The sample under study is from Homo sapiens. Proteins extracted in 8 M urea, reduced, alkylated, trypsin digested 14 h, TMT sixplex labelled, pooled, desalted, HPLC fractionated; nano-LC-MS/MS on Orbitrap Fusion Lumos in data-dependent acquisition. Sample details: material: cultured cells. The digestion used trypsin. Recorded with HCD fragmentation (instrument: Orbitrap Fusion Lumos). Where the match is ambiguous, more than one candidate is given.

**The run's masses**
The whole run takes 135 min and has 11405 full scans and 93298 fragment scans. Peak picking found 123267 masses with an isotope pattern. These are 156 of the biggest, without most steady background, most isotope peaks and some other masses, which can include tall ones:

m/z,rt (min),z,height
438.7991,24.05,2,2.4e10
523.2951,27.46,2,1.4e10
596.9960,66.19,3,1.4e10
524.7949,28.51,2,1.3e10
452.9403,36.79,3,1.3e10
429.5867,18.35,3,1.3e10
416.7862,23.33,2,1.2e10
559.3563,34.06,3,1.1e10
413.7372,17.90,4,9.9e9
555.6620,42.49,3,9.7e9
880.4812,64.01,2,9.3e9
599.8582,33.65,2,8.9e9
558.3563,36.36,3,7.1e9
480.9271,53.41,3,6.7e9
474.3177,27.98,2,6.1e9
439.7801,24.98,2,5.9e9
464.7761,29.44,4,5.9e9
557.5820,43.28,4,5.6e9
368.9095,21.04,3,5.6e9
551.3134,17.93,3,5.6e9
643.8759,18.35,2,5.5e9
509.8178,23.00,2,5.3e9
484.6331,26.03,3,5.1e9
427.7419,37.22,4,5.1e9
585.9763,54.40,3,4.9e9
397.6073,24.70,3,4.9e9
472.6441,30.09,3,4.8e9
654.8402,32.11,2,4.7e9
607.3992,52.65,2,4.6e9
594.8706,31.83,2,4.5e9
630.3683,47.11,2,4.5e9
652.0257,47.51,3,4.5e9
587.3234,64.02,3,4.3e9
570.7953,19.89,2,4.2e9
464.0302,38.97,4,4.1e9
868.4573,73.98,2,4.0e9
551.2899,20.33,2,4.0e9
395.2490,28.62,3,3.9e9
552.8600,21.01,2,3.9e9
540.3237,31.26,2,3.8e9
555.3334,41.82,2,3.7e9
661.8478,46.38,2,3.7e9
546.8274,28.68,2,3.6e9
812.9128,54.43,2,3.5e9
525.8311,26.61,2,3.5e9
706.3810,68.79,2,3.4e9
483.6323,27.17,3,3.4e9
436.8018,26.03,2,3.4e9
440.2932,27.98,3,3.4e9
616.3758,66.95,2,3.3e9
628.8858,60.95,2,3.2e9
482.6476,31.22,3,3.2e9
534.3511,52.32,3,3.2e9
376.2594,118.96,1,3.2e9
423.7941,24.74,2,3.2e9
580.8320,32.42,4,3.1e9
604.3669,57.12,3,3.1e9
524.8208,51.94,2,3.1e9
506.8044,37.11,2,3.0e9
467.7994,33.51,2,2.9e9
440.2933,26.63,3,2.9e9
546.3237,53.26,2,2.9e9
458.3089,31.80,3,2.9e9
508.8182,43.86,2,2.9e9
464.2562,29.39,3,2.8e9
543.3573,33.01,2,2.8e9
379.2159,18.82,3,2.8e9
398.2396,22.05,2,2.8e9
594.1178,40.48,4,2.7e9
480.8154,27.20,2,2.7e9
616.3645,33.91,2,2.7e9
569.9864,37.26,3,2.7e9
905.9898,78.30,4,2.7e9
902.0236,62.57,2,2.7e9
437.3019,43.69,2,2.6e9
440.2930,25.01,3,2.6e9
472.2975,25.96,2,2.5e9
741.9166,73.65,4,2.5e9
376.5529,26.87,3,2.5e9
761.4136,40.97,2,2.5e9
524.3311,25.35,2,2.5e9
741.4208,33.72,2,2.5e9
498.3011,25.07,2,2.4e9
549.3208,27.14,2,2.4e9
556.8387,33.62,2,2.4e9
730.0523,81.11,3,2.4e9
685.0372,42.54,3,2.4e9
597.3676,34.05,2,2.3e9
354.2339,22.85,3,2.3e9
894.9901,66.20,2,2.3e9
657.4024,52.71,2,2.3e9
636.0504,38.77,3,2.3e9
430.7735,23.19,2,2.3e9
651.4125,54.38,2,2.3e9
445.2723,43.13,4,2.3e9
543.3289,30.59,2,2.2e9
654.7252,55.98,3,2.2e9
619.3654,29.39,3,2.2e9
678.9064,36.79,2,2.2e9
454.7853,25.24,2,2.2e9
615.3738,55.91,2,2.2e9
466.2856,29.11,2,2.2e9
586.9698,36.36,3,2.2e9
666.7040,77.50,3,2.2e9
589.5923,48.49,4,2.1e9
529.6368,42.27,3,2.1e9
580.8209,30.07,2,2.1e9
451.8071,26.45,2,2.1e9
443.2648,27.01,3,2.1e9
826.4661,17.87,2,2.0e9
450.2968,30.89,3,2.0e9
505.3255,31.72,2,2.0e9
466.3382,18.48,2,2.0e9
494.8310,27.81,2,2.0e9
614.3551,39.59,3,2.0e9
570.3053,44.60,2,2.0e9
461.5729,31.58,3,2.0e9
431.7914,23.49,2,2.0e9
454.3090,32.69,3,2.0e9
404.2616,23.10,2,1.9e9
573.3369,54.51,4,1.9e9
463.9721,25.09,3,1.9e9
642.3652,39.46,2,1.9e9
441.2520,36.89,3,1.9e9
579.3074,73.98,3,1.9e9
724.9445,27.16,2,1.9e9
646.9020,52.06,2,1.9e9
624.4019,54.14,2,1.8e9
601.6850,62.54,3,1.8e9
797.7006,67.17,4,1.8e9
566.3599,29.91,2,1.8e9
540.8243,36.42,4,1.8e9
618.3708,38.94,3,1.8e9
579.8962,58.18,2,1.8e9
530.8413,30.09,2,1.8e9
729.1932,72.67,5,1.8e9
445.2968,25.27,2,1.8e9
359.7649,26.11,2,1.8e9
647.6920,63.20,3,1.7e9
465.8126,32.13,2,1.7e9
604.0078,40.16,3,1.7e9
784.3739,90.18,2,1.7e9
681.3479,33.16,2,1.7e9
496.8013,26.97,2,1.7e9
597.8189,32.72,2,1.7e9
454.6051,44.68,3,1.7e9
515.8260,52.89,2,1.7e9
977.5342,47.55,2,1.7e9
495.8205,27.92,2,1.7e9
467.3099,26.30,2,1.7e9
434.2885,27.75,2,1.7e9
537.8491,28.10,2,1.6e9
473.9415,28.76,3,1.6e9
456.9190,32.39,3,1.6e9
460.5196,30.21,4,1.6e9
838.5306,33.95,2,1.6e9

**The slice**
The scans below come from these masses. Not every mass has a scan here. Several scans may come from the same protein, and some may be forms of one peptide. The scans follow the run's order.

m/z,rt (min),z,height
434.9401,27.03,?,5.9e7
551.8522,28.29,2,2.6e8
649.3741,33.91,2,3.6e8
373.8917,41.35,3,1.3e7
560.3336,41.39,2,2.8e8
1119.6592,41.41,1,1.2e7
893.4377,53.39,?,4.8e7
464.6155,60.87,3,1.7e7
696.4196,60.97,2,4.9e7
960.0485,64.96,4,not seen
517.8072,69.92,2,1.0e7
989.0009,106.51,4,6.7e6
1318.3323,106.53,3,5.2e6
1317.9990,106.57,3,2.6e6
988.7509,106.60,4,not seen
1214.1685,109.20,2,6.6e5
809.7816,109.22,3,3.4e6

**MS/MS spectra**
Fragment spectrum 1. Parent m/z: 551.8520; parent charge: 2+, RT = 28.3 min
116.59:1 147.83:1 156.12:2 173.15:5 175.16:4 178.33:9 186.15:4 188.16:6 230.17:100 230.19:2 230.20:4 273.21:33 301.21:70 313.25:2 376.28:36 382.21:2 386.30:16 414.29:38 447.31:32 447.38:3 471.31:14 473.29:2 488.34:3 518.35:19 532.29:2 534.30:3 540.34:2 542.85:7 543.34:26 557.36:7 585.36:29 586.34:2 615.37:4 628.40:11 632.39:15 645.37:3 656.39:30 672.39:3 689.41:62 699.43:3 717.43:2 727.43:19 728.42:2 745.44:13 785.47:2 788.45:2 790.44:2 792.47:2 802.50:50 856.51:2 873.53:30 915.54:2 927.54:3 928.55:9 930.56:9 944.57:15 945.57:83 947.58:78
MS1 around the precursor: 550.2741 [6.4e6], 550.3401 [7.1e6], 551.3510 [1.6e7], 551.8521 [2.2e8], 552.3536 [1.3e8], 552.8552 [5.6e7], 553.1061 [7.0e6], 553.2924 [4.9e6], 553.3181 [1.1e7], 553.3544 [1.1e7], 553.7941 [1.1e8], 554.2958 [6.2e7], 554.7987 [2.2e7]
Peak assignments:
m/z 376.28: y1 +K[TMT6plex]
m/z 447.31: y2 +A
m/z 518.35: y3 +A
m/z 632.39: y4 +N
m/z 689.41: y5 +G
m/z 802.50: y6 +I
m/z 301.21: b1 +[TMT6plex]-A
m/z 414.29: b2 +I
m/z 471.31: b3 +G
m/z 585.36: b4 +N
m/z 656.39: b5 +A
m/z 727.43: b6 +A
m/z 615.37: y4-NH3
m/z 672.39: y5-NH3
m/z 785.47: y6-NH3
m/z 273.21: a1
m/z 386.30: a2
m/z 557.36: a4
m/z 628.40: a5
m/z 699.43: a6
m/z 542.85: parent-H2O 2+
m/z 543.34: parent-NH3 2+
m/z 230.17: intact tag
Best hit: [TMT6plex]-AIGNAAK[TMT6plex] (0.99)
From: Heat shock 70 kDa protein 4L (HSPA4L, O95757)

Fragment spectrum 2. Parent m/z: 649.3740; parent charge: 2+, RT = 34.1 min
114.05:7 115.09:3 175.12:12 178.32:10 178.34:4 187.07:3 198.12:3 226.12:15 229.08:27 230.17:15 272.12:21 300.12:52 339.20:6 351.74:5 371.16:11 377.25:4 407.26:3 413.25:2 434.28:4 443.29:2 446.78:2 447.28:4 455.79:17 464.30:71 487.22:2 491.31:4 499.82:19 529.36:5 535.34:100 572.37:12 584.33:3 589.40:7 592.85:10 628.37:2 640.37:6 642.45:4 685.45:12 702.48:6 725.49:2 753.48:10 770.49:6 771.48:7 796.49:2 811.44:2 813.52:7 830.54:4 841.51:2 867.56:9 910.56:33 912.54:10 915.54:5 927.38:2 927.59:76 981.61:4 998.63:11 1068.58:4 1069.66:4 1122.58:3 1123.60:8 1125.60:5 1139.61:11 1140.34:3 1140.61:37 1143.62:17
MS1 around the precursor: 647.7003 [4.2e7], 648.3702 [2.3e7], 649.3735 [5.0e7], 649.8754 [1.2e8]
Peak assignments:
m/z 175.12: y1 +R
m/z 589.40: y3 +GK[TMT6plex]
m/z 702.48: y4 +L
m/z 830.54: y5 +Q
m/z 927.59: y6 +P
m/z 464.30: y6 2+
m/z 998.63: y7 +A
m/z 499.82: y7 2+
m/z 1069.66: y8 +A
m/z 535.34: y8 2+
m/z 592.85: y9 2+ +D
m/z 114.05: b1 +[Acetyl]-A
m/z 229.08: b2 +D
m/z 300.12: b3 +A
m/z 371.16: b4 +A
m/z 572.37: y3-NH3
m/z 685.45: y4-NH3
m/z 813.52: y5-NH3
m/z 407.26: y5-NH3 2+
m/z 910.56: y6-NH3
m/z 455.79: y6-NH3 2+
m/z 981.61: y7-NH3
m/z 491.31: y7-NH3 2+
m/z 584.33: y9-NH3 2+
m/z 272.12: a3
m/z 640.37: parent-H2O 2+
m/z 187.07: int(DA)
m/z 198.12: int(PQ-CO)
m/z 226.12: int(PQ)
m/z 339.20: int(PQL)
m/z 753.48: int(PQLGK[TMT6plex])
m/z 230.17: intact tag
Best hit: [Acetyl]-ADAAPQLGK[TMT6plex]R (0.99)
From: m7GpppX diphosphatase (DCPS, Q96C86)

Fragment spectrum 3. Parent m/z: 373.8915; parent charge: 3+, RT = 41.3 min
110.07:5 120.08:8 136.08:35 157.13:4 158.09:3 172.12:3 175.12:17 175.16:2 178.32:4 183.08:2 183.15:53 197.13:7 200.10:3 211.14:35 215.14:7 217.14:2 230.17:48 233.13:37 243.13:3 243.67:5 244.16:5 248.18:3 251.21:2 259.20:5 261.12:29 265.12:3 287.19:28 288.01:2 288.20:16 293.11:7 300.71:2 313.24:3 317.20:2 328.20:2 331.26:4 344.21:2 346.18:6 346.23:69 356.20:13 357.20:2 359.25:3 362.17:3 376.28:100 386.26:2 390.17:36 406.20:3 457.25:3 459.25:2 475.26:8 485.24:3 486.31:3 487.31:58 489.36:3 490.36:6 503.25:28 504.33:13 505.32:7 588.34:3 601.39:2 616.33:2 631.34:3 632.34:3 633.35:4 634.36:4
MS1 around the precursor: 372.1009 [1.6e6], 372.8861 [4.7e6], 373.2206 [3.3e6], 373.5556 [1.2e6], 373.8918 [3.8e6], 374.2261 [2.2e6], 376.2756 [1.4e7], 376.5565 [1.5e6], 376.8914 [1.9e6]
Peak assignments:
m/z 376.28: y1 +K[TMT6plex]
m/z 504.33: y2 +Q
m/z 211.14: b2 +LP
m/z 503.25: b4 +YE
m/z 616.33: b5 +L
m/z 359.25: y1-NH3
m/z 487.31: y2-NH3
m/z 244.16: y2-NH3 2+
m/z 356.20: b3-H2O
m/z 485.24: b4-H2O
m/z 183.15: a2
m/z 475.26: a4
m/z 588.34: a5
m/z 215.14: int(EL-CO)
m/z 233.13: int(PY-CO)
m/z 243.13: int(EL)
m/z 261.12: int(PY)
m/z 265.12: int(YE-CO)
m/z 293.11: int(YE)
m/z 390.17: int(PYE)
m/z 406.20: int(YEL)
m/z 136.08: imm Y
m/z 230.17: intact tag
Best hit: LPYELQK[TMT6plex] (0.90)
From: Heat shock 70 kDa protein 4L (HSPA4L, O95757)

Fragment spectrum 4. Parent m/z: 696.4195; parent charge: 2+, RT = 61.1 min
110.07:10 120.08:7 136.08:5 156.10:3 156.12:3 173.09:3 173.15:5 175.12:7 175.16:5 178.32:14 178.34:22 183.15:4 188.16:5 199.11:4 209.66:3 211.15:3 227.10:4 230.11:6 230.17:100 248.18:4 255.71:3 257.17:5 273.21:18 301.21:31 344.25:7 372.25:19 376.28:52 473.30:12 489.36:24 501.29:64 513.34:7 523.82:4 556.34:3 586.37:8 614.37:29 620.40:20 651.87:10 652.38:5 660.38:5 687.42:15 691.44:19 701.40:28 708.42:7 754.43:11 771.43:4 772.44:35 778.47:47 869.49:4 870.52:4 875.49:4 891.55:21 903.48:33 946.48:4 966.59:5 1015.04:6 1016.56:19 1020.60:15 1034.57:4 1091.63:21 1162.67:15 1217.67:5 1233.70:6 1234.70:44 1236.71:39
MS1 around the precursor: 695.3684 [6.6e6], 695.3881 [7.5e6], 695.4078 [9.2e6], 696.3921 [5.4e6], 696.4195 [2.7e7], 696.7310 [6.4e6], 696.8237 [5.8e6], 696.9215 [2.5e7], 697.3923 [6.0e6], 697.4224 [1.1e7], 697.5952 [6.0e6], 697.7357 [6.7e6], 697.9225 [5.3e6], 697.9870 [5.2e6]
Peak assignments:
m/z 376.28: y1 +K[TMT6plex]
m/z 489.36: y2 +L
m/z 620.40: y3 +M
m/z 691.44: y4 +A
m/z 778.47: y5 +S
m/z 891.55: y6 +I
m/z 1020.60: y7 +E
m/z 1091.63: y8 +A
m/z 301.21: b1 +[TMT6plex]-A
m/z 372.25: b2 +A
m/z 501.29: b3 +E
m/z 614.37: b4 +I
m/z 701.40: b5 +S
m/z 772.44: b6 +A
m/z 903.48: b7 +M
m/z 1016.56: b8 +L
m/z 754.43: b6-H2O
m/z 273.21: a1
m/z 344.25: a2
m/z 473.30: a3
m/z 586.37: a4
m/z 875.49: a7
m/z 687.42: parent-H2O 2+
m/z 230.17: intact tag
Best hit: [TMT6plex]-AAEISAMLK[TMT6plex] (0.99)
From: Ribonucleases P/MRP protein subunit POP1 (POP1, Q99575)

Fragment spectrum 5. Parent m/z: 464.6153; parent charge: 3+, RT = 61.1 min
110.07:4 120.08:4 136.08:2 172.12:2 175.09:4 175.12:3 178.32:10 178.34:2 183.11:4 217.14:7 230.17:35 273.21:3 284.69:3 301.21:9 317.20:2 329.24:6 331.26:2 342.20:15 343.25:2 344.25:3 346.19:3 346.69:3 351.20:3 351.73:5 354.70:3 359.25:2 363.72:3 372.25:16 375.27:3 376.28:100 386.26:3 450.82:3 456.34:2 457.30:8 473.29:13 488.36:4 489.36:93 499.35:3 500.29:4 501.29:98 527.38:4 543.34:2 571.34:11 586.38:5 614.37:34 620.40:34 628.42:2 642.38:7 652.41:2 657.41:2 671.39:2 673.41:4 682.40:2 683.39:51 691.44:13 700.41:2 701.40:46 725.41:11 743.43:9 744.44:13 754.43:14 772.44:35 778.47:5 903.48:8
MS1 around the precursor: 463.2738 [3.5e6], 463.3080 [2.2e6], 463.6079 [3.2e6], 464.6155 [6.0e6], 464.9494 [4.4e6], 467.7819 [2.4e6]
Same neutral mass as scan 4, in a different charge state and at about the same time. Shared peaks include that scan's b5, b6, b7, y1, y2, y3, y4 and y5.
Peak assignments:
m/z 376.28: y1 +K[TMT6plex]
m/z 489.36: y2 +L
m/z 620.40: y3 +M
m/z 691.44: y4 +A
m/z 778.47: y5 +S
m/z 301.21: b1 +[TMT6plex]-A
m/z 372.25: b2 +A
m/z 501.29: b3 +E
m/z 614.37: b4 +I
m/z 701.40: b5 +S
m/z 772.44: b6 +A
m/z 903.48: b7 +M
m/z 359.25: y1-NH3
m/z 683.39: b5-H2O
m/z 754.43: b6-H2O
m/z 273.21: a1
m/z 344.25: a2
m/z 473.29: a3
m/z 586.38: a4
m/z 673.41: a5
m/z 230.17: intact tag
Best hit: [TMT6plex]-AAEISAMLK[TMT6plex] (0.99)
From: Ribonucleases P/MRP protein subunit POP1 (POP1, Q99575)

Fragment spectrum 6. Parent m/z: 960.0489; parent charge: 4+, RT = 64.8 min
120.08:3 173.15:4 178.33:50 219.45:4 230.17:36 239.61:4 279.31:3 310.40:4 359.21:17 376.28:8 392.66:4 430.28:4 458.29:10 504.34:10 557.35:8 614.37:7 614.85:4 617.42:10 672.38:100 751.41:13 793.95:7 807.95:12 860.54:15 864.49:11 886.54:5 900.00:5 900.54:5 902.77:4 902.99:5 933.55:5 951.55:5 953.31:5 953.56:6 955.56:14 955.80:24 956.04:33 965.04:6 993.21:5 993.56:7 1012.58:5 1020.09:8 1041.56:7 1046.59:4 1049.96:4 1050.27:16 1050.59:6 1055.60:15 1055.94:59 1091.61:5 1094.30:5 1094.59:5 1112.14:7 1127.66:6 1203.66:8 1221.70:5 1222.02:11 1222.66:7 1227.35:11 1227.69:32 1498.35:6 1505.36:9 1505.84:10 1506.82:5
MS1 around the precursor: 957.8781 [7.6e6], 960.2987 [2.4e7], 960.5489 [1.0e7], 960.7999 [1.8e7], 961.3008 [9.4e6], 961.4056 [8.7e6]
Peak assignments: none made
Best hit: no peptide assigned

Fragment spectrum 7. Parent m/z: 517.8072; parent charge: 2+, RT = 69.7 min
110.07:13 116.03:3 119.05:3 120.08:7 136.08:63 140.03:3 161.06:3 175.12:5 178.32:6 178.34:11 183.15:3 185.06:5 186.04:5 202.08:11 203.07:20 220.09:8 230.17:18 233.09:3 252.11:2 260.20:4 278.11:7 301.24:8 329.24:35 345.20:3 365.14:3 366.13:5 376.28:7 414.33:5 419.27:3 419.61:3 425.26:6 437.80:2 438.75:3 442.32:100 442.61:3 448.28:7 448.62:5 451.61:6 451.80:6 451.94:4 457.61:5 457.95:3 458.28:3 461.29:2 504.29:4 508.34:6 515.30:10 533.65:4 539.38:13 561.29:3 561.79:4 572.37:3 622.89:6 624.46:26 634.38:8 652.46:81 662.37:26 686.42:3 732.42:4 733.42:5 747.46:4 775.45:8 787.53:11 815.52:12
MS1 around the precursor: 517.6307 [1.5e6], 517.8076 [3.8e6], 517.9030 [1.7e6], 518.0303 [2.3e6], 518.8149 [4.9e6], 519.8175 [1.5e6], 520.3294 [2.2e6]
Peak assignments:
m/z 220.09: y2 +NS
m/z 329.24: b1 +[TMT6plex]-V
m/z 442.32: b2 +I
m/z 539.38: b3 +P
m/z 652.46: b4 +L
m/z 815.52: b5 +Y
m/z 202.08: y2-H2O
m/z 203.07: y2-NH3
m/z 365.14: y3-H2O
m/z 366.13: y3-NH3
m/z 301.24: a1
m/z 414.33: a2
m/z 624.46: a4
m/z 787.53: a5
m/z 278.11: int(YN)
m/z 136.08: imm Y
m/z 230.17: intact tag
Best hit: [TMT6plex]-VIPLYNS (0.90)
From: Mitochondrial ubiquitin ligase activator of NFKB 1 (MUL1, Q969V5)

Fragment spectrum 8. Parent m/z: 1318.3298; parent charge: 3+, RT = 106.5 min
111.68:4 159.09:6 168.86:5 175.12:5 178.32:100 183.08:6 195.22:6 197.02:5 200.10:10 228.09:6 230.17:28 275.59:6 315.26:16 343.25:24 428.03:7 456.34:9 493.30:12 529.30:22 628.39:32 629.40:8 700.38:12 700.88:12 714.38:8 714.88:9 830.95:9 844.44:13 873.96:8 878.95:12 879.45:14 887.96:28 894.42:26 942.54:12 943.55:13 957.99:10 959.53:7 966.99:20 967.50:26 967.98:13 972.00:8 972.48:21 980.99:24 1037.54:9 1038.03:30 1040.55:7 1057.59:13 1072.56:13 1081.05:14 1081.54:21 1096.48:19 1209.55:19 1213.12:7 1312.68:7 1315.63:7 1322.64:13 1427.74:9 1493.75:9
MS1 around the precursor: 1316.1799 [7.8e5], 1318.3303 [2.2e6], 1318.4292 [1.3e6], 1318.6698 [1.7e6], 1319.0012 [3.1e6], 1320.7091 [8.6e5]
Peak assignments:
m/z 175.12: y1 +R
m/z 894.42: y7
m/z 1096.48: y9 +SD
m/z 1209.55: y10 +I
m/z 1322.64: y11 +I
m/z 343.25: b1 +[TMT6plex]-I
m/z 456.34: b2 +I
m/z 628.39: b4 +GD
m/z 942.54: b7 +GTR
m/z 1057.59: b8 +D
m/z 529.30: b8 2+
m/z 1427.74: b11 +PC[Carbamidomethyl]L
m/z 714.38: b11 2+
m/z 844.44: b13 2+ +PY
m/z 887.96: b14 2+ +S
m/z 980.99: b15 2+ +W
m/z 1037.54: b16 2+ +I
m/z 1081.05: b17 2+ +S
m/z 1040.55: b8-NH3
m/z 878.95: b14-H2O 2+
m/z 879.45: b14-NH3 2+
m/z 972.00: b15-H2O 2+
m/z 972.48: b15-NH3 2+
m/z 315.26: a1
m/z 159.09: imm W
m/z 230.17: intact tag
m/z 714.88: b11 2+ M+1
m/z 943.55: b7 M+1
Best hit: [TMT6plex]-IIGDGTRDPC[Carbamidomethyl]LPYSWISPTTGIIISDLTMEMNR with an M+1 precursor (0.99)
From: Ribonucleases P/MRP protein subunit POP1 (POP1, Q99575)

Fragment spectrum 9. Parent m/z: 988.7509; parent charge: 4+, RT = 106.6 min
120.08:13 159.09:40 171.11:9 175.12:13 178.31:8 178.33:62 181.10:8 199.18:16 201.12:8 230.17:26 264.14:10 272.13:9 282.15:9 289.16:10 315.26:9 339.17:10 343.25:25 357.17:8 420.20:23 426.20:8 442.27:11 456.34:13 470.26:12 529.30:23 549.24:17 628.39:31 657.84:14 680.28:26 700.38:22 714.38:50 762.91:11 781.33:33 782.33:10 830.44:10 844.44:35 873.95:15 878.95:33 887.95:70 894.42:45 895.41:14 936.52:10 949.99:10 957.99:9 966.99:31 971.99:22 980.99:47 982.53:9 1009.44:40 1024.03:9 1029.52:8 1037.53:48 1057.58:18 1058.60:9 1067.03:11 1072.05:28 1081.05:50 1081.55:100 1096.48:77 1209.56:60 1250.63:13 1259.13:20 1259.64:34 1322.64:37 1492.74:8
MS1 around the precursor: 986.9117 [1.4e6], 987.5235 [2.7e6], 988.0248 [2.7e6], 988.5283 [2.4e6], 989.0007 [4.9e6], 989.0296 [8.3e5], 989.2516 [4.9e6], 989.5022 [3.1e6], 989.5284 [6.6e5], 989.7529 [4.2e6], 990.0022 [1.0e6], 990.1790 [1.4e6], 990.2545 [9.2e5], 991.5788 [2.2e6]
Peak assignments:
m/z 175.12: y1 +R
m/z 289.16: y2 +N
m/z 420.20: y3 +M
m/z 549.24: y4 +E
m/z 680.28: y5 +M
m/z 781.33: y6 +T
m/z 894.42: y7 +L
m/z 1009.44: y8 +D
m/z 1096.48: y9 +S
m/z 1209.56: y10 +I
m/z 1322.64: y11 +I
m/z 1492.74: y13 +GI
m/z 343.25: b1 +[TMT6plex]-I
m/z 456.34: b2 +I
m/z 628.39: b4 +GD
m/z 1057.58: b8
m/z 529.30: b8 2+
m/z 657.84: b10 2+ +PC[Carbamidomethyl]
m/z 714.38: b11 2+ +L
m/z 762.91: b12 2+ +P
m/z 844.44: b13 2+ +Y
m/z 887.95: b14 2+ +S
m/z 980.99: b15 2+ +W
m/z 1037.53: b16 2+ +I
m/z 1081.05: b17 2+ +S
m/z 1259.13: b21 2+
m/z 272.13: y2-NH3
m/z 878.95: b14-H2O 2+
m/z 971.99: b15-H2O 2+
m/z 1072.05: b17-H2O 2+
m/z 1250.63: b21-NH3 2+
m/z 315.26: a1
m/z 171.11: int(IG)
m/z 201.12: int(IS)
m/z 470.26: int(PTTGI)
m/z 159.09: imm W
m/z 230.17: intact tag
m/z 1081.55: b17 2+ M+1
m/z 1259.64: b21 2+ M+1
Best hit: [TMT6plex]-IIGDGTRDPC[Carbamidomethyl]LPYSWISPTTGIIISDLTMEMNR (0.99)
From: Ribonucleases P/MRP protein subunit POP1 (POP1, Q99575)

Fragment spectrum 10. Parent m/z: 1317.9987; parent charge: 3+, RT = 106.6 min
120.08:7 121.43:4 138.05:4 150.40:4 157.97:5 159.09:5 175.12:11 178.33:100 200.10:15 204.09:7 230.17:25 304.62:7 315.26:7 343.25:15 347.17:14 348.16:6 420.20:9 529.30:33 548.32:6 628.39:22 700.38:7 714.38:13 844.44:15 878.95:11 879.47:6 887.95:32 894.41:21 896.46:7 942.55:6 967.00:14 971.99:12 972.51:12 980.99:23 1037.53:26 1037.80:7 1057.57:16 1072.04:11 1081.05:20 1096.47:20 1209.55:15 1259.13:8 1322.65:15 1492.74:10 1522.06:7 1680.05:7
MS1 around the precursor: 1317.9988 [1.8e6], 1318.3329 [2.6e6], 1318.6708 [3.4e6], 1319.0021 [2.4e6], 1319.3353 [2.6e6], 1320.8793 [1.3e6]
Same neutral mass as scan 9, at another charge and at about the same time. Shared peaks include scan 9's b21 2+, y1, y3, y7, y9, y10, y11 and y13.
Peak assignments:
m/z 175.12: y1 +R
m/z 420.20: y3 +MN
m/z 894.41: y7
m/z 1096.47: y9 +SD
m/z 1209.55: y10 +I
m/z 1322.65: y11 +I
m/z 1492.74: y13 +GI
m/z 896.46: y16 2+ +PTT
m/z 343.25: b1 +[TMT6plex]-I
m/z 628.39: b4 +IGD
m/z 942.55: b7 +GTR
m/z 1057.57: b8 +D
m/z 529.30: b8 2+
m/z 714.38: b11 2+ +PC[Carbamidomethyl]L
m/z 844.44: b13 2+ +PY
m/z 887.95: b14 2+ +S
m/z 980.99: b15 2+ +W
m/z 1037.53: b16 2+ +I
m/z 1081.05: b17 2+ +S
m/z 1259.13: b21 2+
m/z 878.95: b14-H2O 2+
m/z 971.99: b15-H2O 2+
m/z 1072.04: b17-H2O 2+
m/z 315.26: a1
m/z 159.09: imm W
m/z 230.17: intact tag
Best hit: [TMT6plex]-IIGDGTRDPC[Carbamidomethyl]LPYSWISPTTGIIISDLTMEMNR (0.99)
From: Ribonucleases P/MRP protein subunit POP1 (POP1, Q99575)

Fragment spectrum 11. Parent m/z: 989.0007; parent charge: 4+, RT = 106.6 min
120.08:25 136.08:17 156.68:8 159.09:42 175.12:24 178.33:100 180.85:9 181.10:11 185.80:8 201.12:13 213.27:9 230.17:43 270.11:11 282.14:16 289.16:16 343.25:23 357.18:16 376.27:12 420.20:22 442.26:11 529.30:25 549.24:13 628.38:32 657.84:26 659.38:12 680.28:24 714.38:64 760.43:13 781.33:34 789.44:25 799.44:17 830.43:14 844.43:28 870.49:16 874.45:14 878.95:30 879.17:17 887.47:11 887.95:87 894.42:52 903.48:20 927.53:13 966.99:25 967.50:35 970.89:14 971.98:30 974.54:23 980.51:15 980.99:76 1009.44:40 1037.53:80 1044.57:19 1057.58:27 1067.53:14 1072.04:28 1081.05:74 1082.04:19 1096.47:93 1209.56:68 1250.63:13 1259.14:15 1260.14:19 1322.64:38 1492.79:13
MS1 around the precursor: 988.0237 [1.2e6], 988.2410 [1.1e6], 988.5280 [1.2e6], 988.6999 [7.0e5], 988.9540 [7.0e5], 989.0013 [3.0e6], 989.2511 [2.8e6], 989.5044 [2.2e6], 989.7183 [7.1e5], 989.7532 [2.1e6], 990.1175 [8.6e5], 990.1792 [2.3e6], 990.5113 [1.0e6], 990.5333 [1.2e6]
Peak assignments:
m/z 175.12: y1 +R
m/z 289.16: y2 +N
m/z 420.20: y3 +M
m/z 549.24: y4 +E
m/z 680.28: y5 +M
m/z 781.33: y6 +T
m/z 894.42: y7 +L
m/z 1009.44: y8 +D
m/z 1096.47: y9 +S
m/z 1209.56: y10 +I
m/z 1322.64: y11 +I
m/z 343.25: b1 +[TMT6plex]-I
m/z 628.38: b4 +IGD
m/z 1057.58: b8
m/z 529.30: b8 2+
m/z 657.84: b10 2+ +PC[Carbamidomethyl]
m/z 714.38: b11 2+ +L
m/z 844.43: b13 2+ +PY
m/z 887.95: b14 2+ +S
m/z 980.99: b15 2+ +W
m/z 1037.53: b16 2+ +I
m/z 1081.05: b17 2+ +S
m/z 1259.14: b21 2+
m/z 878.95: b14-H2O 2+
m/z 971.98: b15-H2O 2+
m/z 1072.04: b17-H2O 2+
m/z 1250.63: b21-NH3 2+
m/z 201.12: int(IS)
m/z 357.18: int(PTTG)
m/z 136.08: imm Y
m/z 159.09: imm W
m/z 230.17: intact tag
Best hit: [TMT6plex]-IIGDGTRDPC[Carbamidomethyl]LPYSWISPTTGIIISDLTMEMNR with an M+1 precursor (0.99)
From: Ribonucleases P/MRP protein subunit POP1 (POP1, Q99575)

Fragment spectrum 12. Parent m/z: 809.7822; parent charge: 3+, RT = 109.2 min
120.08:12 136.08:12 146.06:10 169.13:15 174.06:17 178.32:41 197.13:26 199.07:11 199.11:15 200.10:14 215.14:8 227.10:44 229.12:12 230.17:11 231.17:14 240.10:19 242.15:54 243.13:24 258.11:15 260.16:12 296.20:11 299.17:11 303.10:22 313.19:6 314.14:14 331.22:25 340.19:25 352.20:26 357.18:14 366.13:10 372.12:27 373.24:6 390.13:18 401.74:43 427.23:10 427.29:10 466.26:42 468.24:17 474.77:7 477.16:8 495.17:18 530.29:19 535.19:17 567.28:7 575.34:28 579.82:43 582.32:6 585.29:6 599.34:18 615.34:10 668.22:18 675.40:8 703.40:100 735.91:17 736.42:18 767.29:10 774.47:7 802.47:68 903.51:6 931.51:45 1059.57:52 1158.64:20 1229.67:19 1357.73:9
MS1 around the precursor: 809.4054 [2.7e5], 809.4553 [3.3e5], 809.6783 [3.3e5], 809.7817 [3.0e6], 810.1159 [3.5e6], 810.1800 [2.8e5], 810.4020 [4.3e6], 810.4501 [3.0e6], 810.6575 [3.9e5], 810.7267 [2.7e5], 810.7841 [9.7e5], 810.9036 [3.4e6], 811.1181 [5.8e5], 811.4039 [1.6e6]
Peak assignments:
m/z 260.16: y2 +QL
m/z 373.24: y3 +L
m/z 599.34: y5 +PE
m/z 331.22: b1 +[TMT6plex]-T
m/z 575.34: b3 +PF
m/z 703.40: b4 +Q
m/z 802.47: b5 +V
m/z 931.51: b6 +E
m/z 1059.57: b7 +Q
m/z 1158.64: b8 +V
m/z 1229.67: b9 +A
m/z 1357.73: b10 +Q
m/z 242.15: y2-H2O
m/z 243.13: y2-NH3
m/z 582.32: y5-NH3
m/z 675.40: a4
m/z 774.47: a5
m/z 903.51: a6
m/z 299.17: int(QVA)
m/z 313.19: int(AQL)
m/z 340.19: int(PEL)
m/z 357.18: int(QVE)
m/z 427.23: int(QVAQ)
m/z 468.24: int(PELQ)
m/z 120.08: imm F
m/z 230.17: intact tag
Best hit: [TMT6plex]-TPFQVEQVAQLLTGSPELQL (0.99)
From: m7GpppX diphosphatase (DCPS, Q96C86)

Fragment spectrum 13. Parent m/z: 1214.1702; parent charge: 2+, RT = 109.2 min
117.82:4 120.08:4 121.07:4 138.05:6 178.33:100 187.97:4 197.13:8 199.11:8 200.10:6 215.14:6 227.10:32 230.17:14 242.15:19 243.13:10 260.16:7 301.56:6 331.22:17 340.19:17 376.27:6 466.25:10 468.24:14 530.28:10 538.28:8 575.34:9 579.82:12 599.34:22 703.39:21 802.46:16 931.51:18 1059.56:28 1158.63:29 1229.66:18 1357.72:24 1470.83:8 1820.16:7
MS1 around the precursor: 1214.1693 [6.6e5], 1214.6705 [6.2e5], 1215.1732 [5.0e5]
Same neutral mass as scan 12, in a different charge state and at about the same time. The peaks in common include scan 12's b5, b6, b7, b8, b9, b10, y2 and y5.
Peak assignments:
m/z 260.16: y2 +QL
m/z 599.34: y5 +PEL
m/z 331.22: b1 +[TMT6plex]-T
m/z 575.34: b3 +PF
m/z 703.39: b4 +Q
m/z 802.46: b5 +V
m/z 931.51: b6 +E
m/z 1059.56: b7 +Q
m/z 1158.63: b8 +V
m/z 1229.66: b9 +A
m/z 1357.72: b10 +Q
m/z 1470.83: b11 +L
m/z 242.15: y2-H2O
m/z 243.13: y2-NH3
m/z 197.13: int(LT-H2O)
m/z 199.11: int(PE-CO)
m/z 200.10: int(AQ)
m/z 215.14: int(LT)
m/z 227.10: int(PE)
m/z 340.19: int(PEL)
m/z 468.24: int(PELQ)
m/z 120.08: imm F
m/z 230.17: intact tag
Best hit: [TMT6plex]-TPFQVEQVAQLLTGSPELQL (0.99)
From: m7GpppX diphosphatase (DCPS, Q96C86)

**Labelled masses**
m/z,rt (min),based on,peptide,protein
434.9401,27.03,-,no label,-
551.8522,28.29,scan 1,[TMT6plex]-AIGNAAK[TMT6plex],HSPA4L
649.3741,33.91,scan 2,[Acetyl]-ADAAPQLGK[TMT6plex]R,DCPS
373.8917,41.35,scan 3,LPYELQK[TMT6plex],HSPA4L
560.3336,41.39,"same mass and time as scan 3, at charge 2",LPYELQK[TMT6plex],HSPA4L
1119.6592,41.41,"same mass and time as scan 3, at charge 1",LPYELQK[TMT6plex],HSPA4L
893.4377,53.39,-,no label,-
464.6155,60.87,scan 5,[TMT6plex]-AAEISAMLK[TMT6plex],POP1
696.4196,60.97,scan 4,[TMT6plex]-AAEISAMLK[TMT6plex],POP1
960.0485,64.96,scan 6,no label,-
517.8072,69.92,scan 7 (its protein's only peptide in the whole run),[TMT6plex]-VIPLYNS,MUL1 (rests on one peptide)
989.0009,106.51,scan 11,[TMT6plex]-IIGDGTRDPC[Carbamidomethyl]LPYSWISPTTGIIISDLTMEMNR with an M+1 precursor,POP1
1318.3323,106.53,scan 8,[TMT6plex]-IIGDGTRDPC[Carbamidomethyl]LPYSWISPTTGIIISDLTMEMNR with an M+1 precursor,POP1
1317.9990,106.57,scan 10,[TMT6plex]-IIGDGTRDPC[Carbamidomethyl]LPYSWISPTTGIIISDLTMEMNR,POP1
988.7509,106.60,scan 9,[TMT6plex]-IIGDGTRDPC[Carbamidomethyl]LPYSWISPTTGIIISDLTMEMNR,POP1
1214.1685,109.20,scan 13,[TMT6plex]-TPFQVEQVAQLLTGSPELQL,DCPS
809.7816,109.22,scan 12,[TMT6plex]-TPFQVEQVAQLLTGSPELQL,DCPS

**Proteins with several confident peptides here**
- Scans 1 and 3: 2 peptides of Heat shock 70 kDa protein 4L (HSPA4L, O95757). These scans cover residues 47-53 and 87-93 of its 839 residues.
- Scans 2, 12 and 13: 2 peptides of m7GpppX diphosphatase (DCPS, Q96C86). These scans cover residues 2-11 and 87-106 of its 337 residues.
- Scans 4, 5, 8, 9, 10 and 11: 2 peptides of Ribonucleases P/MRP protein subunit POP1 (POP1, Q99575). These scans cover residues 112-120 and 399-431 of its 1024 residues.